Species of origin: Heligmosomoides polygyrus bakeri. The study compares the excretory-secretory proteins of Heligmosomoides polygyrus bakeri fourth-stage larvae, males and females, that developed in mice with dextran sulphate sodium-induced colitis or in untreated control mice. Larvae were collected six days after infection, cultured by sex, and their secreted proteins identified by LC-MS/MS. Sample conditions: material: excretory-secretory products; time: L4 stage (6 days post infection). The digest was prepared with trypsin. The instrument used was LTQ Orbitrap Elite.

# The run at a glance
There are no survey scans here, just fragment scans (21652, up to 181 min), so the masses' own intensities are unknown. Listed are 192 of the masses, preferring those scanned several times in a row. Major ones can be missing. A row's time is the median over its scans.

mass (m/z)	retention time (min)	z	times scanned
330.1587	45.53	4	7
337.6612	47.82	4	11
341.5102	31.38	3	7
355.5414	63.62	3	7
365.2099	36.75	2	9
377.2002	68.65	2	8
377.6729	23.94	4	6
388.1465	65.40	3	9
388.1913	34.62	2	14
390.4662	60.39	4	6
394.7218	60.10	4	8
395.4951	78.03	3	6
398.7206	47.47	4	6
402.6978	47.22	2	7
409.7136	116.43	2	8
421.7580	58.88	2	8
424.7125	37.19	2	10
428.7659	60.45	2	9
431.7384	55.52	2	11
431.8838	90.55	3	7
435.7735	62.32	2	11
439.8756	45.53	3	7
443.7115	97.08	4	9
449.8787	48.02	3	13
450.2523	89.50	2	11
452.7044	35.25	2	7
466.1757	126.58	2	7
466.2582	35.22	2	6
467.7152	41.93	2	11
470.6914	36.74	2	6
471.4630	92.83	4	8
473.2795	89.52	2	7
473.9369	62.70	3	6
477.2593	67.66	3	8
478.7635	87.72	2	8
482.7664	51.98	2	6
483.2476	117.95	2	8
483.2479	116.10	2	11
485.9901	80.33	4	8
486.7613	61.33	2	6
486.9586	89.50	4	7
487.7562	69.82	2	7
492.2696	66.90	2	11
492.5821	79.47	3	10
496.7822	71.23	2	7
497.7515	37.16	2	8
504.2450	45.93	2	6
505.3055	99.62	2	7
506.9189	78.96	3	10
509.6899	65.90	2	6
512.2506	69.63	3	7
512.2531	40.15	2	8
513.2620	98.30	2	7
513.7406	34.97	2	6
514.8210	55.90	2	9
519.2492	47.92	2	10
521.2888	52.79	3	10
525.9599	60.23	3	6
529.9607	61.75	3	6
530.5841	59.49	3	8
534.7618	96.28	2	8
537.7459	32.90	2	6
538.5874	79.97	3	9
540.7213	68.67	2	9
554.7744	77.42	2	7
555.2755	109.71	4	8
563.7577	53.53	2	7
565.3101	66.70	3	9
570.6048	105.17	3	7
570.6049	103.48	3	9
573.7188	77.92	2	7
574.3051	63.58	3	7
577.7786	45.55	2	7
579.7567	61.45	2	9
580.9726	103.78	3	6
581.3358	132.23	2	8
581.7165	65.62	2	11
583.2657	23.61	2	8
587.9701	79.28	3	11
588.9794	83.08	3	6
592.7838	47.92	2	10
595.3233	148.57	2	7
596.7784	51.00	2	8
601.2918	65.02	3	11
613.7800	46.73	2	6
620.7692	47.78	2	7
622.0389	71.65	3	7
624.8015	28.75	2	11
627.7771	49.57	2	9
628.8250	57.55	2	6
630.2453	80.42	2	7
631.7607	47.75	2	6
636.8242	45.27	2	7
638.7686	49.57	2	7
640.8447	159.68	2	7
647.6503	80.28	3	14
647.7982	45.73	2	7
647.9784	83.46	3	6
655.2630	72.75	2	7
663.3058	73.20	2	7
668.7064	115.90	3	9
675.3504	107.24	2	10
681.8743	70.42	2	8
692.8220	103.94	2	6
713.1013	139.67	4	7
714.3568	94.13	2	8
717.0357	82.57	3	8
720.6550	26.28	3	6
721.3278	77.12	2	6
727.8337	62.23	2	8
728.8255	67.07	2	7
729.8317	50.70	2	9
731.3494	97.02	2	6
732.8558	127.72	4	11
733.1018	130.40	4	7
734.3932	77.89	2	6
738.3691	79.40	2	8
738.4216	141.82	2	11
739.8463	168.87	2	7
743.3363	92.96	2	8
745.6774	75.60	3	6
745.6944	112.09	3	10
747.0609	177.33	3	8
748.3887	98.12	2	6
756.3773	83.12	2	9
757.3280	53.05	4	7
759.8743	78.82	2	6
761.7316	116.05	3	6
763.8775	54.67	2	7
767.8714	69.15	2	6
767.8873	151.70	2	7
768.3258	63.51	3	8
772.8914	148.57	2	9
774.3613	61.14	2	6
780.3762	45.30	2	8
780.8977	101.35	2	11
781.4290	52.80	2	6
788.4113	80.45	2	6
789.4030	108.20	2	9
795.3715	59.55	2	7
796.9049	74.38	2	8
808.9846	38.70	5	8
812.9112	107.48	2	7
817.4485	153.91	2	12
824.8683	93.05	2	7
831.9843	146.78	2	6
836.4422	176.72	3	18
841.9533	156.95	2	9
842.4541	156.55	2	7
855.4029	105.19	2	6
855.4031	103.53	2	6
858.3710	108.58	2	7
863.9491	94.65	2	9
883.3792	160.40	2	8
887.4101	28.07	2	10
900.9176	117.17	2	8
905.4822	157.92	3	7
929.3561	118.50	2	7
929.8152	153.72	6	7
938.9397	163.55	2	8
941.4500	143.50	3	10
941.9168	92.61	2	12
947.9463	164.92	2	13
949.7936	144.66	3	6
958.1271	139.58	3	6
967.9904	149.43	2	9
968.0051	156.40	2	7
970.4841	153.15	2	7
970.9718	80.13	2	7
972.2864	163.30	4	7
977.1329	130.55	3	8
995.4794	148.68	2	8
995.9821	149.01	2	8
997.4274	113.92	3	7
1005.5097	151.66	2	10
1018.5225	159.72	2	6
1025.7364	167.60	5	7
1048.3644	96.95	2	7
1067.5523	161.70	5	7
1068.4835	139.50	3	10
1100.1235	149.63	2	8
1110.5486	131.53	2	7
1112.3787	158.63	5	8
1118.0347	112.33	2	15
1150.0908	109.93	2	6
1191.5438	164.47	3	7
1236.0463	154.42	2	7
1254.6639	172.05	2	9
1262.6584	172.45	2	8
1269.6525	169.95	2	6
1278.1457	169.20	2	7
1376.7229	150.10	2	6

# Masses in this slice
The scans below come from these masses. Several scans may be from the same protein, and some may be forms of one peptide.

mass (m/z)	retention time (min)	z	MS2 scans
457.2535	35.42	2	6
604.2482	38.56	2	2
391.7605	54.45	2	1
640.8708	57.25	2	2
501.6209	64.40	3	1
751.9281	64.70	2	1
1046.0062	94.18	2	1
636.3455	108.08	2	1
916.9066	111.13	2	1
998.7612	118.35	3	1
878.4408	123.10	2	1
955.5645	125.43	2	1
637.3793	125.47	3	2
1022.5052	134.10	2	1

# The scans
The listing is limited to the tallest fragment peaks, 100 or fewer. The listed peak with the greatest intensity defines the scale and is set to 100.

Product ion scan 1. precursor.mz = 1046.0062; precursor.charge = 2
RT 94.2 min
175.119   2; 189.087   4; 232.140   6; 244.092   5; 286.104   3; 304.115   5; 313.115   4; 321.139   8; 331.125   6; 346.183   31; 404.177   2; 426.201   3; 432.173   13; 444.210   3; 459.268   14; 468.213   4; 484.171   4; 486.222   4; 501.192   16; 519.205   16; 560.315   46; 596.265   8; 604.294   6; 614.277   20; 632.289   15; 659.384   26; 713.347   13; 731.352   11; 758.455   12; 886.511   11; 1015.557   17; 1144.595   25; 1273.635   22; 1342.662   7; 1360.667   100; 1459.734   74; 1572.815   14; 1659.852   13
Rank 1: TSDQSIVSEEEQVVTINGR
Reliability: strong, 90%
Other possibilities: none
Marked peaks: {"y1": 175.119, "b2": 189.087, "y2": 232.140, "DQ internal": 244.092, "b3-H2O": 286.104, "b3": 304.115, "SDQ-H2O internal": 313.115, "SDQ internal": 331.125, "y3": 346.183, "a4": 404.177, "b4": 432.173, "DQSI internal": 444.210, "y4": 459.268, "EEQV internal": 486.222, "b5-H2O": 501.192, "b5": 519.205, "y5": 560.315, "a6": 604.294, "b6-H2O": 614.277, "b6": 632.289, "y6": 659.384, "b7-H2O": 713.347, "b7": 731.352, "y7": 758.455, "y8": 886.511, "y9": 1015.557, "y10": 1144.595, "y11": 1273.635, "y12-H2O": 1342.662, "y12": 1360.667, "y13": 1459.734, "y14": 1572.815, "y15": 1659.852}

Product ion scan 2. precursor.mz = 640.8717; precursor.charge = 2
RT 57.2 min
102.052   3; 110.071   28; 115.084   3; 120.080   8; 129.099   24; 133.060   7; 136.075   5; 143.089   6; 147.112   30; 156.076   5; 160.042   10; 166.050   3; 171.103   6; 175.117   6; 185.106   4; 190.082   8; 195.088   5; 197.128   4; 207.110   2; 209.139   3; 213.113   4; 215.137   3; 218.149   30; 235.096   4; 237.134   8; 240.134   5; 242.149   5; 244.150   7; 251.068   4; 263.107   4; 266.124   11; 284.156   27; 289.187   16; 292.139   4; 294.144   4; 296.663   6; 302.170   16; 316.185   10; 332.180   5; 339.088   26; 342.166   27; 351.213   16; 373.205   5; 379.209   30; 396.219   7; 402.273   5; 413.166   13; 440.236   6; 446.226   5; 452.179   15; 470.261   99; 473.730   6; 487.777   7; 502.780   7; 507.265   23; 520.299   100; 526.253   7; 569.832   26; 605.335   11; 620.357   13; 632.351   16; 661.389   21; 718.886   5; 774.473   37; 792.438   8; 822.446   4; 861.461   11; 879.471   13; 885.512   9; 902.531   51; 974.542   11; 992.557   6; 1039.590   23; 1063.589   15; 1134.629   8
Rank 1: AAVHQLTASLAAK
Reliability: very strong, 99%
Other possibilities: none
Marked peaks: {"imm H": 110.071, "a2": 115.084, "y1": 147.112, "VH-CO internal": 209.139, "y2": 218.149, "VH internal": 237.134, "b3": 242.149, "HQ internal": 266.124, "y3": 289.187, "b6-NH3²⁺": 302.170, "a4": 351.213, "LTAS internal": 373.205, "b4": 379.209, "y4": 402.273, "b9²⁺": 440.236, "b10-H2O²⁺": 487.777, "b5": 507.265, "y10²⁺": 520.299, "y11²⁺": 569.832, "b6": 620.357, "precursor-NH3²⁺": 632.351, "y7": 661.389, "y8": 774.473, "b8": 792.438, "b9-H2O": 861.461, "b9": 879.471, "y9-NH3": 885.512, "y9": 902.531, "b10-H2O": 974.542, "b10": 992.557, "y10": 1039.590, "b11": 1063.589, "b12": 1134.629}

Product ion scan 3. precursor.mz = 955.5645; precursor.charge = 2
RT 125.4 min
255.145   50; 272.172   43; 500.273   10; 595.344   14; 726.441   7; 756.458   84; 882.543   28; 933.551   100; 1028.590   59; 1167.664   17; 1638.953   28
Rank 1: AVVETLLRPTQFGLIPR
Reliability: strong, 90%
Other possibilities: none
Marked peaks: {"y2-NH3": 255.145, "y2": 272.172, "b5": 500.273, "b6-H2O": 595.344, "b7": 726.441, "y13²⁺": 756.458, "b8": 882.543, "y9": 1028.590, "y10-NH3": 1167.664, "b15": 1638.953}

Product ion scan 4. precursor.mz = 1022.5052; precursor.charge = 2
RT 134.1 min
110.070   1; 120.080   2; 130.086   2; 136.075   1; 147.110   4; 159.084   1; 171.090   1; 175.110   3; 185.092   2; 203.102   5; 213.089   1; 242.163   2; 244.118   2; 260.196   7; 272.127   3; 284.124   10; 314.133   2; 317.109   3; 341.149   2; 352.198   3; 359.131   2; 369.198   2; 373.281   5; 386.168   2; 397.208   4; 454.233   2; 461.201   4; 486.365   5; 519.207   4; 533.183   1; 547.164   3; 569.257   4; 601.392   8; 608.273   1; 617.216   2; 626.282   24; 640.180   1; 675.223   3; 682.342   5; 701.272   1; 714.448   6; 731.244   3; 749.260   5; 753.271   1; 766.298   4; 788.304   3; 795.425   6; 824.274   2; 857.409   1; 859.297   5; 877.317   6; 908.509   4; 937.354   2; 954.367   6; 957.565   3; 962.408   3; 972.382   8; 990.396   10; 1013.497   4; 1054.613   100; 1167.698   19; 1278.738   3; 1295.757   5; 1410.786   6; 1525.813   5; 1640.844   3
Rank 1: TTSNDDDQLPNEIDLLLK
Reliability: very strong, 99%
Other possibilities: none
Marked peaks: {"y1-NH3": 130.086, "y1": 147.110, "a2": 175.110, "b2-H2O": 185.092, "b2": 203.102, "y2": 260.196, "b3-H2O": 272.127, "SND internal": 317.109, "y3": 373.281, "b4-H2O": 386.168, "DQLP internal": 454.233, "y4": 486.365, "b5": 519.207, "PNEID internal": 569.257, "y5": 601.392, "PNEIDL internal": 682.342, "b7-H2O": 731.244, "b7": 749.260, "b8": 877.317, "y8": 957.565, "a9": 962.408, "b9-H2O": 972.382, "b9": 990.396, "precursor-H2O²⁺": 1013.497, "y9": 1054.613, "y10": 1167.698, "y11-NH3": 1278.738, "y11": 1295.757, "y12": 1410.786, "y13": 1525.813, "y14": 1640.844}

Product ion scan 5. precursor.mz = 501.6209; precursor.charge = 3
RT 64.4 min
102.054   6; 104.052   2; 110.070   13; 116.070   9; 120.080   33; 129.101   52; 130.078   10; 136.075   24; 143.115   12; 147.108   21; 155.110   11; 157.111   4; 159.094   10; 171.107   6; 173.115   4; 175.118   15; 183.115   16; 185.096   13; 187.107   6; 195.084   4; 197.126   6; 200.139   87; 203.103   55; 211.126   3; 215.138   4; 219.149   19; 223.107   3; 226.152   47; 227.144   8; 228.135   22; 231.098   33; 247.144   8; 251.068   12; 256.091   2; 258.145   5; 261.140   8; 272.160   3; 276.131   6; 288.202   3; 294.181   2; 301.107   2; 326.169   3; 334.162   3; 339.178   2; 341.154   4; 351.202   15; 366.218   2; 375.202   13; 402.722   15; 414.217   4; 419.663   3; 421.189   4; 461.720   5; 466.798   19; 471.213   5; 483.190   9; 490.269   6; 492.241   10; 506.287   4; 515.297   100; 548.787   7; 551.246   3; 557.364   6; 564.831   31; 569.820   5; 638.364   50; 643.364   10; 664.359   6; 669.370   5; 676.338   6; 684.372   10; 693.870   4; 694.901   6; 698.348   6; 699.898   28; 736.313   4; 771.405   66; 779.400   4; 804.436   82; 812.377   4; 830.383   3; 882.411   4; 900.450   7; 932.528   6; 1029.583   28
Rank 1: NLFVPKPYRPGSK
Reliability: very strong, 99%
Other possibilities: none
Marked peaks: {"imm F": 120.080, "y1-H2O": 129.101, "imm Y": 136.075, "a2": 200.139, "FV-CO internal": 219.149, "b2": 228.135, "FV internal": 247.144, "b3": 375.202, "y7²⁺": 402.722, "y9-H2O²⁺": 506.287, "y9²⁺": 515.297, "y10²⁺": 564.831, "y11²⁺": 638.364, "y12²⁺": 694.901, "y7": 804.436, "y8": 932.528, "y9": 1029.583}

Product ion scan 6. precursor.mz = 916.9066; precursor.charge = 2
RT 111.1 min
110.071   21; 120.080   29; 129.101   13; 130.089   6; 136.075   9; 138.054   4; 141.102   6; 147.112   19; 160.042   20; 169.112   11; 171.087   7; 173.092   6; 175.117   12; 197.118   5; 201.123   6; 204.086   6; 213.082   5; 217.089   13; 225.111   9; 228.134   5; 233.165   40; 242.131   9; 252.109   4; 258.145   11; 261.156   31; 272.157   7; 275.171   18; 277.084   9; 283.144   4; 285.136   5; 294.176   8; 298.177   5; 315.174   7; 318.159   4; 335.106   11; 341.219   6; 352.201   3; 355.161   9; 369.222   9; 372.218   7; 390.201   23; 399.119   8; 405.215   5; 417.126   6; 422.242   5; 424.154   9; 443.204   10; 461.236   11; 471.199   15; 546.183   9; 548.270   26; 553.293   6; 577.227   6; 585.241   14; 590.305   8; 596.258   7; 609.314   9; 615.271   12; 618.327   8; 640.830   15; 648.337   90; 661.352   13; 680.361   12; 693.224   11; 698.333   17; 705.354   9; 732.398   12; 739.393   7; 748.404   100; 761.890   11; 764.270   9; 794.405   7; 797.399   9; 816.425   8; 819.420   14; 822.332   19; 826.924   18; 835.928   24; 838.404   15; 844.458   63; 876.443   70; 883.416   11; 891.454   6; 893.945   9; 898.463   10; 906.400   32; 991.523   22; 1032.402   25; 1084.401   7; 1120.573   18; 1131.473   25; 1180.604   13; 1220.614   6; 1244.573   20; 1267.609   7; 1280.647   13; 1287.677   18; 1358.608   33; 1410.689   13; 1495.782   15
Rank 1: EDGDFM(+15.99)EFPVPEQFK with an M+2 precursor
Reliability: strong, 90%
Other possibilities: none
Marked peaks: {"imm F": 120.080, "y1-H2O": 129.101, "y1": 147.112, "y2": 294.176, "PEQ internal": 355.161, "b4-H2O": 399.119, "y3-NH3": 405.215, "b4": 417.126, "y3": 422.242, "FM(+15.99)E internal": 424.154, "b5-H2O": 546.183, "y5": 648.337, "b6-H2O": 693.224, "y7": 844.458, "y8": 991.523, "b9": 1084.401, "y9": 1120.573, "y10": 1267.609}

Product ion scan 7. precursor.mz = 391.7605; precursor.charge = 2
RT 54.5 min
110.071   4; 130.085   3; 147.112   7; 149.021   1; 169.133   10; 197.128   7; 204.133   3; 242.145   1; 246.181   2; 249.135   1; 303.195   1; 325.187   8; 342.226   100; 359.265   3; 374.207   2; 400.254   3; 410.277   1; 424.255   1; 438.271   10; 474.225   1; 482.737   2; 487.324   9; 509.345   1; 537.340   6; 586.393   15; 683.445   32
Rank 1: VPVQLVK
Reliability: very strong, 99%
Other possibilities: none
Marked peaks: {"y1-NH3": 130.085, "y1": 147.112, "a2": 169.133, "b2": 197.128, "y2": 246.181, "PVQ internal": 325.187, "y6²⁺": 342.226, "y3": 359.265, "b4": 424.255, "PVQL internal": 438.271, "y4": 487.324, "a5": 509.345, "b5": 537.340, "y5": 586.393, "y6": 683.445}

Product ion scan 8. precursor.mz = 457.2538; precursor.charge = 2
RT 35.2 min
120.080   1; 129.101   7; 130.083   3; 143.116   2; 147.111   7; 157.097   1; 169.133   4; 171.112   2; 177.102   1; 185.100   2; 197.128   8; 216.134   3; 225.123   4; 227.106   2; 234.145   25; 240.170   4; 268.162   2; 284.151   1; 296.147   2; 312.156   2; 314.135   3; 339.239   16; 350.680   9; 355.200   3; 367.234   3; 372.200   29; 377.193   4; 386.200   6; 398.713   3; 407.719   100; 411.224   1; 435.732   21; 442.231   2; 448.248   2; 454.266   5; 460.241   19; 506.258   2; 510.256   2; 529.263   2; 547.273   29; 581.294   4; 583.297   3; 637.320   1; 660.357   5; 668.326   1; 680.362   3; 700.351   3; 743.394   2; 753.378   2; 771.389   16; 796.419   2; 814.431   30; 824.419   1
Rank 1: no reliable match

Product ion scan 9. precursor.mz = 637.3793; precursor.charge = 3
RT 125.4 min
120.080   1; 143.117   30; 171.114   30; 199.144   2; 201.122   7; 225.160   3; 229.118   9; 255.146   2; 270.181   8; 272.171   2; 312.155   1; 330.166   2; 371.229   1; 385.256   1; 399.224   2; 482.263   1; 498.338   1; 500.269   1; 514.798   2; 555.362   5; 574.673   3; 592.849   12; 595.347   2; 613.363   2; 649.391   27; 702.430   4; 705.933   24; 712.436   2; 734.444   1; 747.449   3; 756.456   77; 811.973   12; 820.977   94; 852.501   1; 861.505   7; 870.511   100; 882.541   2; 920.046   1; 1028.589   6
Same neutral mass as scan 3, at another charge and at about the same time. Recurring here: scan 3's b5, b8, y2, y9 and y13²⁺.
Rank 1: AVVETLLRPTQFGLIPR
Reliability: very strong, 99%
Other possibilities: none
Marked peaks: {"imm F": 120.080, "a2": 143.117, "b2": 171.114, "VV internal": 199.144, "VE-CO internal": 201.122, "VE internal": 229.118, "y2-NH3": 255.146, "b3": 270.181, "y2": 272.171, "VET-H2O internal": 312.155, "VET internal": 330.166, "a4": 371.229, "y3": 385.256, "b4": 399.224, "b5-H2O": 482.263, "y4": 498.338, "b5": 500.269, "y9²⁺": 514.798, "y5": 555.362, "y10²⁺": 592.849, "b6-H2O": 595.347, "y11²⁺": 649.391, "y6": 702.430, "y12²⁺": 705.933, "y13-H2O²⁺": 747.449, "y13²⁺": 756.456, "y14-H2O²⁺": 811.973, "y14²⁺": 820.977, "y15-H2O²⁺": 861.505, "y15²⁺": 870.511, "b8": 882.541, "y16²⁺": 920.046, "y9": 1028.589}

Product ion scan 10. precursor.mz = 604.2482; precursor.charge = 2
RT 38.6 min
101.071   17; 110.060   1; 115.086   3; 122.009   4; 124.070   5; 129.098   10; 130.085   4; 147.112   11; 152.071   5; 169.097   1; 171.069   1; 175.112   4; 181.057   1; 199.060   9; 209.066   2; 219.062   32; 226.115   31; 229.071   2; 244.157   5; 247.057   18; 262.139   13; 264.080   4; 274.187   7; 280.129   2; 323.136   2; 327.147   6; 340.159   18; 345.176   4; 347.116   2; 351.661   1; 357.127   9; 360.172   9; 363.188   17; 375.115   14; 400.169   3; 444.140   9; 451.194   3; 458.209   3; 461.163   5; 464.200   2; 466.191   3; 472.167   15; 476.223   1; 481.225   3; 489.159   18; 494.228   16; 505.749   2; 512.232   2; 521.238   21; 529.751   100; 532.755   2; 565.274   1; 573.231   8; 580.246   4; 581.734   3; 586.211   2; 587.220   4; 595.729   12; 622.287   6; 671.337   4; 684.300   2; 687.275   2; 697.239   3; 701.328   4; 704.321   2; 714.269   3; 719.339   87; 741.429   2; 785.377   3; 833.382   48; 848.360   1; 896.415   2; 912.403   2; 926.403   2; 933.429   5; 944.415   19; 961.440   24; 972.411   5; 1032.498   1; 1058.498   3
Rank 1: C(+45.99)PQNPQMTDK
Reliability: very strong, 99%
Other possibilities: none
Marked peaks: {"imm Q": 101.071, "a1": 122.009, "y1-NH3": 130.085, "y1": 147.112, "a2": 219.062, "b2": 247.057, "y2": 262.139, "PQN internal": 340.159, "y3-H2O": 345.176, "y6-NH3²⁺": 351.661, "y6²⁺": 360.172, "y3": 363.188, "b3": 375.115, "PQMT internal": 458.209, "a4": 461.163, "y4-H2O": 476.223, "y8²⁺": 481.225, "b4": 489.159, "y4": 494.228, "y9-NH3²⁺": 521.238, "y9²⁺": 529.751, "PQNPQ internal": 565.274, "PQMTD internal": 573.231, "b5": 586.211, "y5": 622.287, "b6-NH3": 697.239, "y6-H2O": 701.328, "b6": 714.269, "y6": 719.339, "y7": 833.382, "y8-NH3": 944.415, "y8": 961.440, "y9": 1058.498}

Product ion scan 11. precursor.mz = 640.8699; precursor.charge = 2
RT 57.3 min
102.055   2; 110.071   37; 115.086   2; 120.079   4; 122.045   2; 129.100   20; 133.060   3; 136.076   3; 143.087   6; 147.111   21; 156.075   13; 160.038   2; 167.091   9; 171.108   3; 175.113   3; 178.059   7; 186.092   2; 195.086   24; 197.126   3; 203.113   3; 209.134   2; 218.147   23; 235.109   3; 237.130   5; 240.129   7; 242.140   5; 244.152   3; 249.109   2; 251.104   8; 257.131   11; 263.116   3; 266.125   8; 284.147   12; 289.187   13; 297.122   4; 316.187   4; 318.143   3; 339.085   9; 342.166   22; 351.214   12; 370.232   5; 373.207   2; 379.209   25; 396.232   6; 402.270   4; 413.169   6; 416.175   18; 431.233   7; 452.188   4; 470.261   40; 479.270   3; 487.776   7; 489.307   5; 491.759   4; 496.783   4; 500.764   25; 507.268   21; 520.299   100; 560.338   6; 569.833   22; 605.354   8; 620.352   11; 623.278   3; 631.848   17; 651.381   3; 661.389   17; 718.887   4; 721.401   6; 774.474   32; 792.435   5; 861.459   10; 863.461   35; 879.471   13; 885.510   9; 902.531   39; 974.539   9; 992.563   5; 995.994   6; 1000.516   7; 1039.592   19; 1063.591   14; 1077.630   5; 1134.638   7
The same precursor as scan 2 and at about the same time. The peaks in common include scan 2's y3, y4, y7, y8, y9, y10, y10²⁺ and y11²⁺.
Rank 1: AAVHQLTASLAAK
Reliability: very strong, 99%
Other possibilities: none
Marked peaks: {"imm H": 110.071, "a2": 115.086, "y1": 147.111, "y2": 218.147, "HQ internal": 266.125, "y3": 289.187, "a4": 351.214, "LTAS internal": 373.207, "b4": 379.209, "y4": 402.270, "b9-H2O²⁺": 431.233, "a5": 479.270, "b10-H2O²⁺": 487.776, "y5": 489.307, "b10²⁺": 496.783, "b5": 507.268, "y10²⁺": 520.299, "y6": 560.338, "y11²⁺": 569.833, "y12²⁺": 605.354, "b6": 620.352, "y7": 661.389, "b7": 721.401, "y8": 774.474, "b8": 792.435, "b9-H2O": 861.459, "b9": 879.471, "y9-NH3": 885.510, "y9": 902.531, "b10-H2O": 974.539, "b10": 992.563, "y10": 1039.592, "b11": 1063.591, "b12": 1134.638}

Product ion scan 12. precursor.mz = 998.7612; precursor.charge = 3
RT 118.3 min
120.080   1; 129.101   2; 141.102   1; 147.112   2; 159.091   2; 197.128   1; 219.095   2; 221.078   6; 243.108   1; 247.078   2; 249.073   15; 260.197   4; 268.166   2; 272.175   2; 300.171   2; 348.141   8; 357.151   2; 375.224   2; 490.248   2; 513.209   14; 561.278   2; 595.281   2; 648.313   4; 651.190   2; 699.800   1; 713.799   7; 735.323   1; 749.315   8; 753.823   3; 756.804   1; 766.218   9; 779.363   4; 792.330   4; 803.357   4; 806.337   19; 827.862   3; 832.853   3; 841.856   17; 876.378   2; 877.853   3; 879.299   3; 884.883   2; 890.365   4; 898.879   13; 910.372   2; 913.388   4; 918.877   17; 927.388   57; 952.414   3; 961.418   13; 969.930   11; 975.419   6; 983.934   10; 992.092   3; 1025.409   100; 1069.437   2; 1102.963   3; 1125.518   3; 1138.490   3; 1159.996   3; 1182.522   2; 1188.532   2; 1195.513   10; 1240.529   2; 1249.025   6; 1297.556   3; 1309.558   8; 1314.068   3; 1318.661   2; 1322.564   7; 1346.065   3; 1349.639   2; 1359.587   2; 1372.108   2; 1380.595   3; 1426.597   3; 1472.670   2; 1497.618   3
Rank 1: VC(+45.99)VFGDQHHLDEANANGIPC(+45.99)MSADDLK with an M+3 precursor
Reliability: very strong, 99%
Other possibilities: none
Marked peaks: {"imm F": 120.080, "y1-H2O": 129.101, "y1": 147.112, "a2": 221.078, "ANG internal": 243.108, "b2": 249.073, "y2": 260.197, "GIP internal": 268.166, "b3": 348.141, "NANG internal": 357.151, "y3": 375.224, "y4": 490.248, "y9²⁺": 513.209, "y6": 648.313, "PC(+45.99)MSAD internal": 651.190, "b12²⁺": 713.799, "b13²⁺": 749.315, "y7": 779.363, "b14²⁺": 806.337, "b15-H2O²⁺": 832.853, "b15²⁺": 841.856, "b16-NH3²⁺": 890.365, "b16²⁺": 898.879, "b17-NH3²⁺": 918.877, "b17²⁺": 927.388, "b18-NH3²⁺": 975.419, "b18²⁺": 983.934, "precursor-NH3³⁺": 992.092, "y9": 1025.409, "b9": 1069.437, "y10": 1138.490, "b10": 1182.522, "y11": 1195.513, "y23-NH3²⁺": 1240.529, "y23²⁺": 1249.025, "b11": 1297.556, "y12": 1309.558, "y24-NH3²⁺": 1314.068, "y24²⁺": 1322.564, "y25²⁺": 1372.108, "y13": 1380.595, "b12": 1426.597, "b13": 1497.618}

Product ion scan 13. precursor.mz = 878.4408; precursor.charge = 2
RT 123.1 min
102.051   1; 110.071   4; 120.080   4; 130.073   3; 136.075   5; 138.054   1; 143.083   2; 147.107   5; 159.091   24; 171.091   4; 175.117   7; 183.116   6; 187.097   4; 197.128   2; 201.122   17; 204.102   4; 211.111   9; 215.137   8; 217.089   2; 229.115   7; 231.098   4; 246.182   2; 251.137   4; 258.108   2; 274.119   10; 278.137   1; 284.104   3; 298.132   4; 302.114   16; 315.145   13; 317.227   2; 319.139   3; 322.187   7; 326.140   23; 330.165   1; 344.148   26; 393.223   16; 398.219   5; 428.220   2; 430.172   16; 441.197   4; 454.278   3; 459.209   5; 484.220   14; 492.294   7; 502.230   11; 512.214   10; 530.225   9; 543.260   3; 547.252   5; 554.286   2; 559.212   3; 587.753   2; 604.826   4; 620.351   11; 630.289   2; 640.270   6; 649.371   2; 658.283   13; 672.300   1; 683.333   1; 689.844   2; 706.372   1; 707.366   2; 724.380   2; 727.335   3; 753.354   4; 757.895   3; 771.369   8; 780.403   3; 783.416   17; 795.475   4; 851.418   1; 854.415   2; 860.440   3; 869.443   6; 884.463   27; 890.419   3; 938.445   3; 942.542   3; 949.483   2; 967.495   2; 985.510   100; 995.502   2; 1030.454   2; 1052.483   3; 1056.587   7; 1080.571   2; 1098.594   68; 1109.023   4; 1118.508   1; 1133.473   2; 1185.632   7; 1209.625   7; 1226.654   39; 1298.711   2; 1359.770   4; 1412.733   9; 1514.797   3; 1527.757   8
Rank 1: EVDWQITTYQVAFR
Reliability: very strong, 99%
Other possibilities: none
Marked peaks: {"imm F": 120.080, "imm Y": 136.075, "imm W": 159.091, "y1": 175.117, "IT-H2O internal": 197.128, "a2": 201.122, "b2-H2O": 211.111, "IT internal": 215.137, "DW-CO internal": 274.119, "DW internal": 302.114, "WQ internal": 315.145, "y2": 322.187, "b3": 344.148, "y3": 393.223, "DWQ internal": 430.172, "y4": 492.294, "a4": 502.230, "b4-H2O": 512.214, "b4": 530.225, "DWQI internal": 543.260, "y10-H2O²⁺": 604.826, "y5": 620.351, "a5": 630.289, "b5-H2O": 640.270, "b5": 658.283, "b6-H2O": 753.354, "b6": 771.369, "y6": 783.416, "y7": 884.463, "y8-H2O": 967.495, "y8": 985.510, "y9": 1098.594, "b9-H2O": 1118.508, "y10-NH3": 1209.625, "y10": 1226.654, "y11": 1412.733, "y12": 1527.757}

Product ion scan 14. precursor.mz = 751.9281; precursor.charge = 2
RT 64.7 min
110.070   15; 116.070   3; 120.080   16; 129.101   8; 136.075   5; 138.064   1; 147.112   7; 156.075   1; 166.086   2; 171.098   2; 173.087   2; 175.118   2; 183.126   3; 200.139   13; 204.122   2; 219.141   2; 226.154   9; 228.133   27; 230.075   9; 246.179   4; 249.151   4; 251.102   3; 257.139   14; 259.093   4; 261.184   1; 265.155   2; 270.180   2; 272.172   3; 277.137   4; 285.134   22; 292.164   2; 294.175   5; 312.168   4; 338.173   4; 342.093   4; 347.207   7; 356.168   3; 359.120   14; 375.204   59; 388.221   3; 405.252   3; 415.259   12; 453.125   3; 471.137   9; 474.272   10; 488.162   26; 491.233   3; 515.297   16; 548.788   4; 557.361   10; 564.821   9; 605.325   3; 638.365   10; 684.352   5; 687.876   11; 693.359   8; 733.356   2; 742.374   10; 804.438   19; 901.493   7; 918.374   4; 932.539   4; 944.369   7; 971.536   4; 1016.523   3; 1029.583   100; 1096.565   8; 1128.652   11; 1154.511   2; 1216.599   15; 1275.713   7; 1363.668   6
Same neutral mass as scan 5, in a different charge state and at about the same time. Shared peaks include scan 5's b2, b3, y7, y8, y9, y9²⁺, y10²⁺ and y11²⁺.
Rank 1: NLFVPKPYRPGSK
Reliability: very strong, 99%
Other possibilities: none
Marked peaks: {"imm F": 120.080, "y1-H2O": 129.101, "imm Y": 136.075, "y1": 147.112, "a2": 200.139, "PK internal": 226.154, "b2": 228.133, "a3": 347.207, "b3": 375.204, "y4": 388.221, "b4": 474.272, "y9²⁺": 515.297, "y10²⁺": 564.821, "y11²⁺": 638.365, "y7": 804.438, "y8": 932.539, "y9": 1029.583, "y10": 1128.652, "y11": 1275.713}

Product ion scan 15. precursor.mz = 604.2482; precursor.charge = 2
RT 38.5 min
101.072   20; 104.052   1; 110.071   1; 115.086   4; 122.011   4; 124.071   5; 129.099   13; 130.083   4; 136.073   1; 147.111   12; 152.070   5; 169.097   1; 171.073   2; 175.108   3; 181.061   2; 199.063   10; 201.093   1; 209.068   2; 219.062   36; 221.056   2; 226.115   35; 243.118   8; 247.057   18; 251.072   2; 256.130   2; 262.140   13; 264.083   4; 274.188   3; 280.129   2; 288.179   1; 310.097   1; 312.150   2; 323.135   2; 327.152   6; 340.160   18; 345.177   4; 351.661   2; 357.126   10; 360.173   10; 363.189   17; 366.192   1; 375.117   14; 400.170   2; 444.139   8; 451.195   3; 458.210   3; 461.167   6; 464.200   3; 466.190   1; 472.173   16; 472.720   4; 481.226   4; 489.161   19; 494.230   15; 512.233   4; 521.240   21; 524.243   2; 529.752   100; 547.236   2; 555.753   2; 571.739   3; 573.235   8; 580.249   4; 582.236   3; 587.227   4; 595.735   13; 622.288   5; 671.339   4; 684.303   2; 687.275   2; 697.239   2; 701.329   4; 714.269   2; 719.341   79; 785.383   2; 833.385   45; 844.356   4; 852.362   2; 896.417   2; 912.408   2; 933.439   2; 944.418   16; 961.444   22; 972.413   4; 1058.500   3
Same precursor as scan 10 and at about the same time. The peaks in common include scan 10's y5, y6, y6²⁺, y7, y8, y8²⁺, y9 and y9²⁺.
Rank 1: C(+45.99)PQNPQMTDK
Reliability: very strong, 99%
Other possibilities: none
Marked peaks: {"imm Q": 101.072, "imm M": 104.052, "a1": 122.011, "y1": 147.111, "a2": 219.062, "b2": 247.057, "y2": 262.140, "PQN internal": 340.160, "y3-H2O": 345.177, "y6-NH3²⁺": 351.661, "y6²⁺": 360.173, "y3": 363.189, "b3": 375.117, "PQMT internal": 458.210, "a4": 461.167, "y8²⁺": 481.226, "b4": 489.161, "y4": 494.230, "y9-NH3²⁺": 521.240, "y9²⁺": 529.752, "PQMTD internal": 573.235, "precursor-NH3²⁺": 595.735, "y5": 622.288, "b6-NH3": 697.239, "y6-H2O": 701.329, "b6": 714.269, "y6": 719.341, "y7": 833.385, "y8-NH3": 944.418, "y8": 961.444, "y9": 1058.500}

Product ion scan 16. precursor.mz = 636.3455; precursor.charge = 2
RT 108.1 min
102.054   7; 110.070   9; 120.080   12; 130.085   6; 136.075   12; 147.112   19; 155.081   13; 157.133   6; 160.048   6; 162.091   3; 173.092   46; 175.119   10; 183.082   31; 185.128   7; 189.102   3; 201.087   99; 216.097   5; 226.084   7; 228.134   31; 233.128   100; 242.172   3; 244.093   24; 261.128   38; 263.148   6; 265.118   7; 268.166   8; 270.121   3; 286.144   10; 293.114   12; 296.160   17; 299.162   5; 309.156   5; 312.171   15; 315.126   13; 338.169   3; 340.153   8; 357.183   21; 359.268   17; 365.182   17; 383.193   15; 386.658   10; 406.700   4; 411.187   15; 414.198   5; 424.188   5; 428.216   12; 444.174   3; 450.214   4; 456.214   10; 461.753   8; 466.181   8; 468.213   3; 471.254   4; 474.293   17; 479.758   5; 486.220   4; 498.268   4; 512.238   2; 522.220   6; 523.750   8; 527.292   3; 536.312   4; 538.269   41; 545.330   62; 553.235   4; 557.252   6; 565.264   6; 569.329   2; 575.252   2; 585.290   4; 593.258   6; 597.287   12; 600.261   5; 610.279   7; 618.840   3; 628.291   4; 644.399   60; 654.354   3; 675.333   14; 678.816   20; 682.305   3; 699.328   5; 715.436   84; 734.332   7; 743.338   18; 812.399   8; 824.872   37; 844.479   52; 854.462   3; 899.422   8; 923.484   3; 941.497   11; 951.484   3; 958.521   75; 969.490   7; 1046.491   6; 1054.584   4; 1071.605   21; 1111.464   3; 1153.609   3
Rank 1: EALNEAVADVLK
Reliability: very strong, 99%
Other possibilities: none
Marked peaks: {"a1": 102.054, "y1-NH3": 130.085, "y1": 147.112, "AL-CO internal": 157.133, "a2": 173.092, "AL internal": 185.128, "b2": 201.087, "NE-CO internal": 216.097, "NE-H2O internal": 226.084, "LN internal": 228.134, "NE internal": 244.093, "b3-H2O": 296.160, "y3": 359.268, "b4-NH3": 411.187, "NEAV internal": 414.198, "b4": 428.216, "y9-NH3²⁺": 471.254, "y4": 474.293, "y9²⁺": 479.758, "y10²⁺": 536.312, "y5": 545.330, "b5": 557.252, "b6-H2O": 610.279, "b6": 628.291, "y6": 644.399, "y7": 715.436, "y8": 844.479, "y9-NH3": 941.497, "y9": 958.521, "y10-NH3": 1054.584, "y10": 1071.605}

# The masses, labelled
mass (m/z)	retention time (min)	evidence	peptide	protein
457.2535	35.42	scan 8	unknown	-
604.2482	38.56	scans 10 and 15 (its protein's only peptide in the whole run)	C(+45.99)PQNPQMTDK	Venom allergen/ancylostoma secreted protein-like 1 isoform 4 (G4XWW6) (rests on one peptide)
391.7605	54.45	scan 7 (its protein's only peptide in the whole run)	VPVQLVK	Alpha-mann_mid domain-containing protein (A0A3P8B1I1) (rests on one peptide)
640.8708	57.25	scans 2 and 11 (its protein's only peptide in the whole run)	AAVHQLTASLAAK	Dihydropteridine reductase (A0A3P8C8G3) (rests on one peptide)
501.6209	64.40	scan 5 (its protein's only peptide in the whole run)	NLFVPKPYRPGSK	Extensin-like (A0A183GS03) (rests on one peptide)
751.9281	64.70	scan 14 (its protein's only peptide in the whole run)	NLFVPKPYRPGSK	Extensin-like (A0A183GS03) (rests on one peptide)
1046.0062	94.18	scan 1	TSDQSIVSEEEQVVTINGR	Secreted protein (A0A183GSH0)
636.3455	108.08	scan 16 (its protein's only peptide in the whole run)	EALNEAVADVLK	Ribosomal protein (A0A183FTC7) (rests on one peptide)
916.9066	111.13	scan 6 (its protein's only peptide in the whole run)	EDGDFM(+15.99)EFPVPEQFK with an M+2 precursor	Adenylyl cyclase-associated protein (A0A183FHN2) (rests on one peptide)
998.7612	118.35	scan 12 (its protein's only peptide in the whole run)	VC(+45.99)VFGDQHHLDEANANGIPC(+45.99)MSADDLK with an M+3 precursor	Ribosomal protein (A0A183FTC7) (rests on one peptide)
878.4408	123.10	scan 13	EVDWQITTYQVAFR	Secreted protein (A0A183GSH0)
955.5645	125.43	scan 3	AVVETLLRPTQFGLIPR	PGM_PMM_IV domain-containing protein (A0A183FU52)
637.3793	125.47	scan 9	AVVETLLRPTQFGLIPR	PGM_PMM_IV domain-containing protein (A0A183FU52)
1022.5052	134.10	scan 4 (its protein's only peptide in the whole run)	TTSNDDDQLPNEIDLLLK	DUF4789 domain-containing protein (A0A183GEB0) (rests on one peptide)

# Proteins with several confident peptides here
- Scans 1 and 13: 2 peptides of Secreted protein (HPBE_LOCUS25638, A0A183GSH0). These scans cover residues 29-42 and 74-92 of its 101 residues.
- Scans 12 and 16: 2 peptides of Ribosomal protein (HPBE_LOCUS11305, A0A183FTC7). These scans cover residues 7-18 and 64-90 of its 216 residues.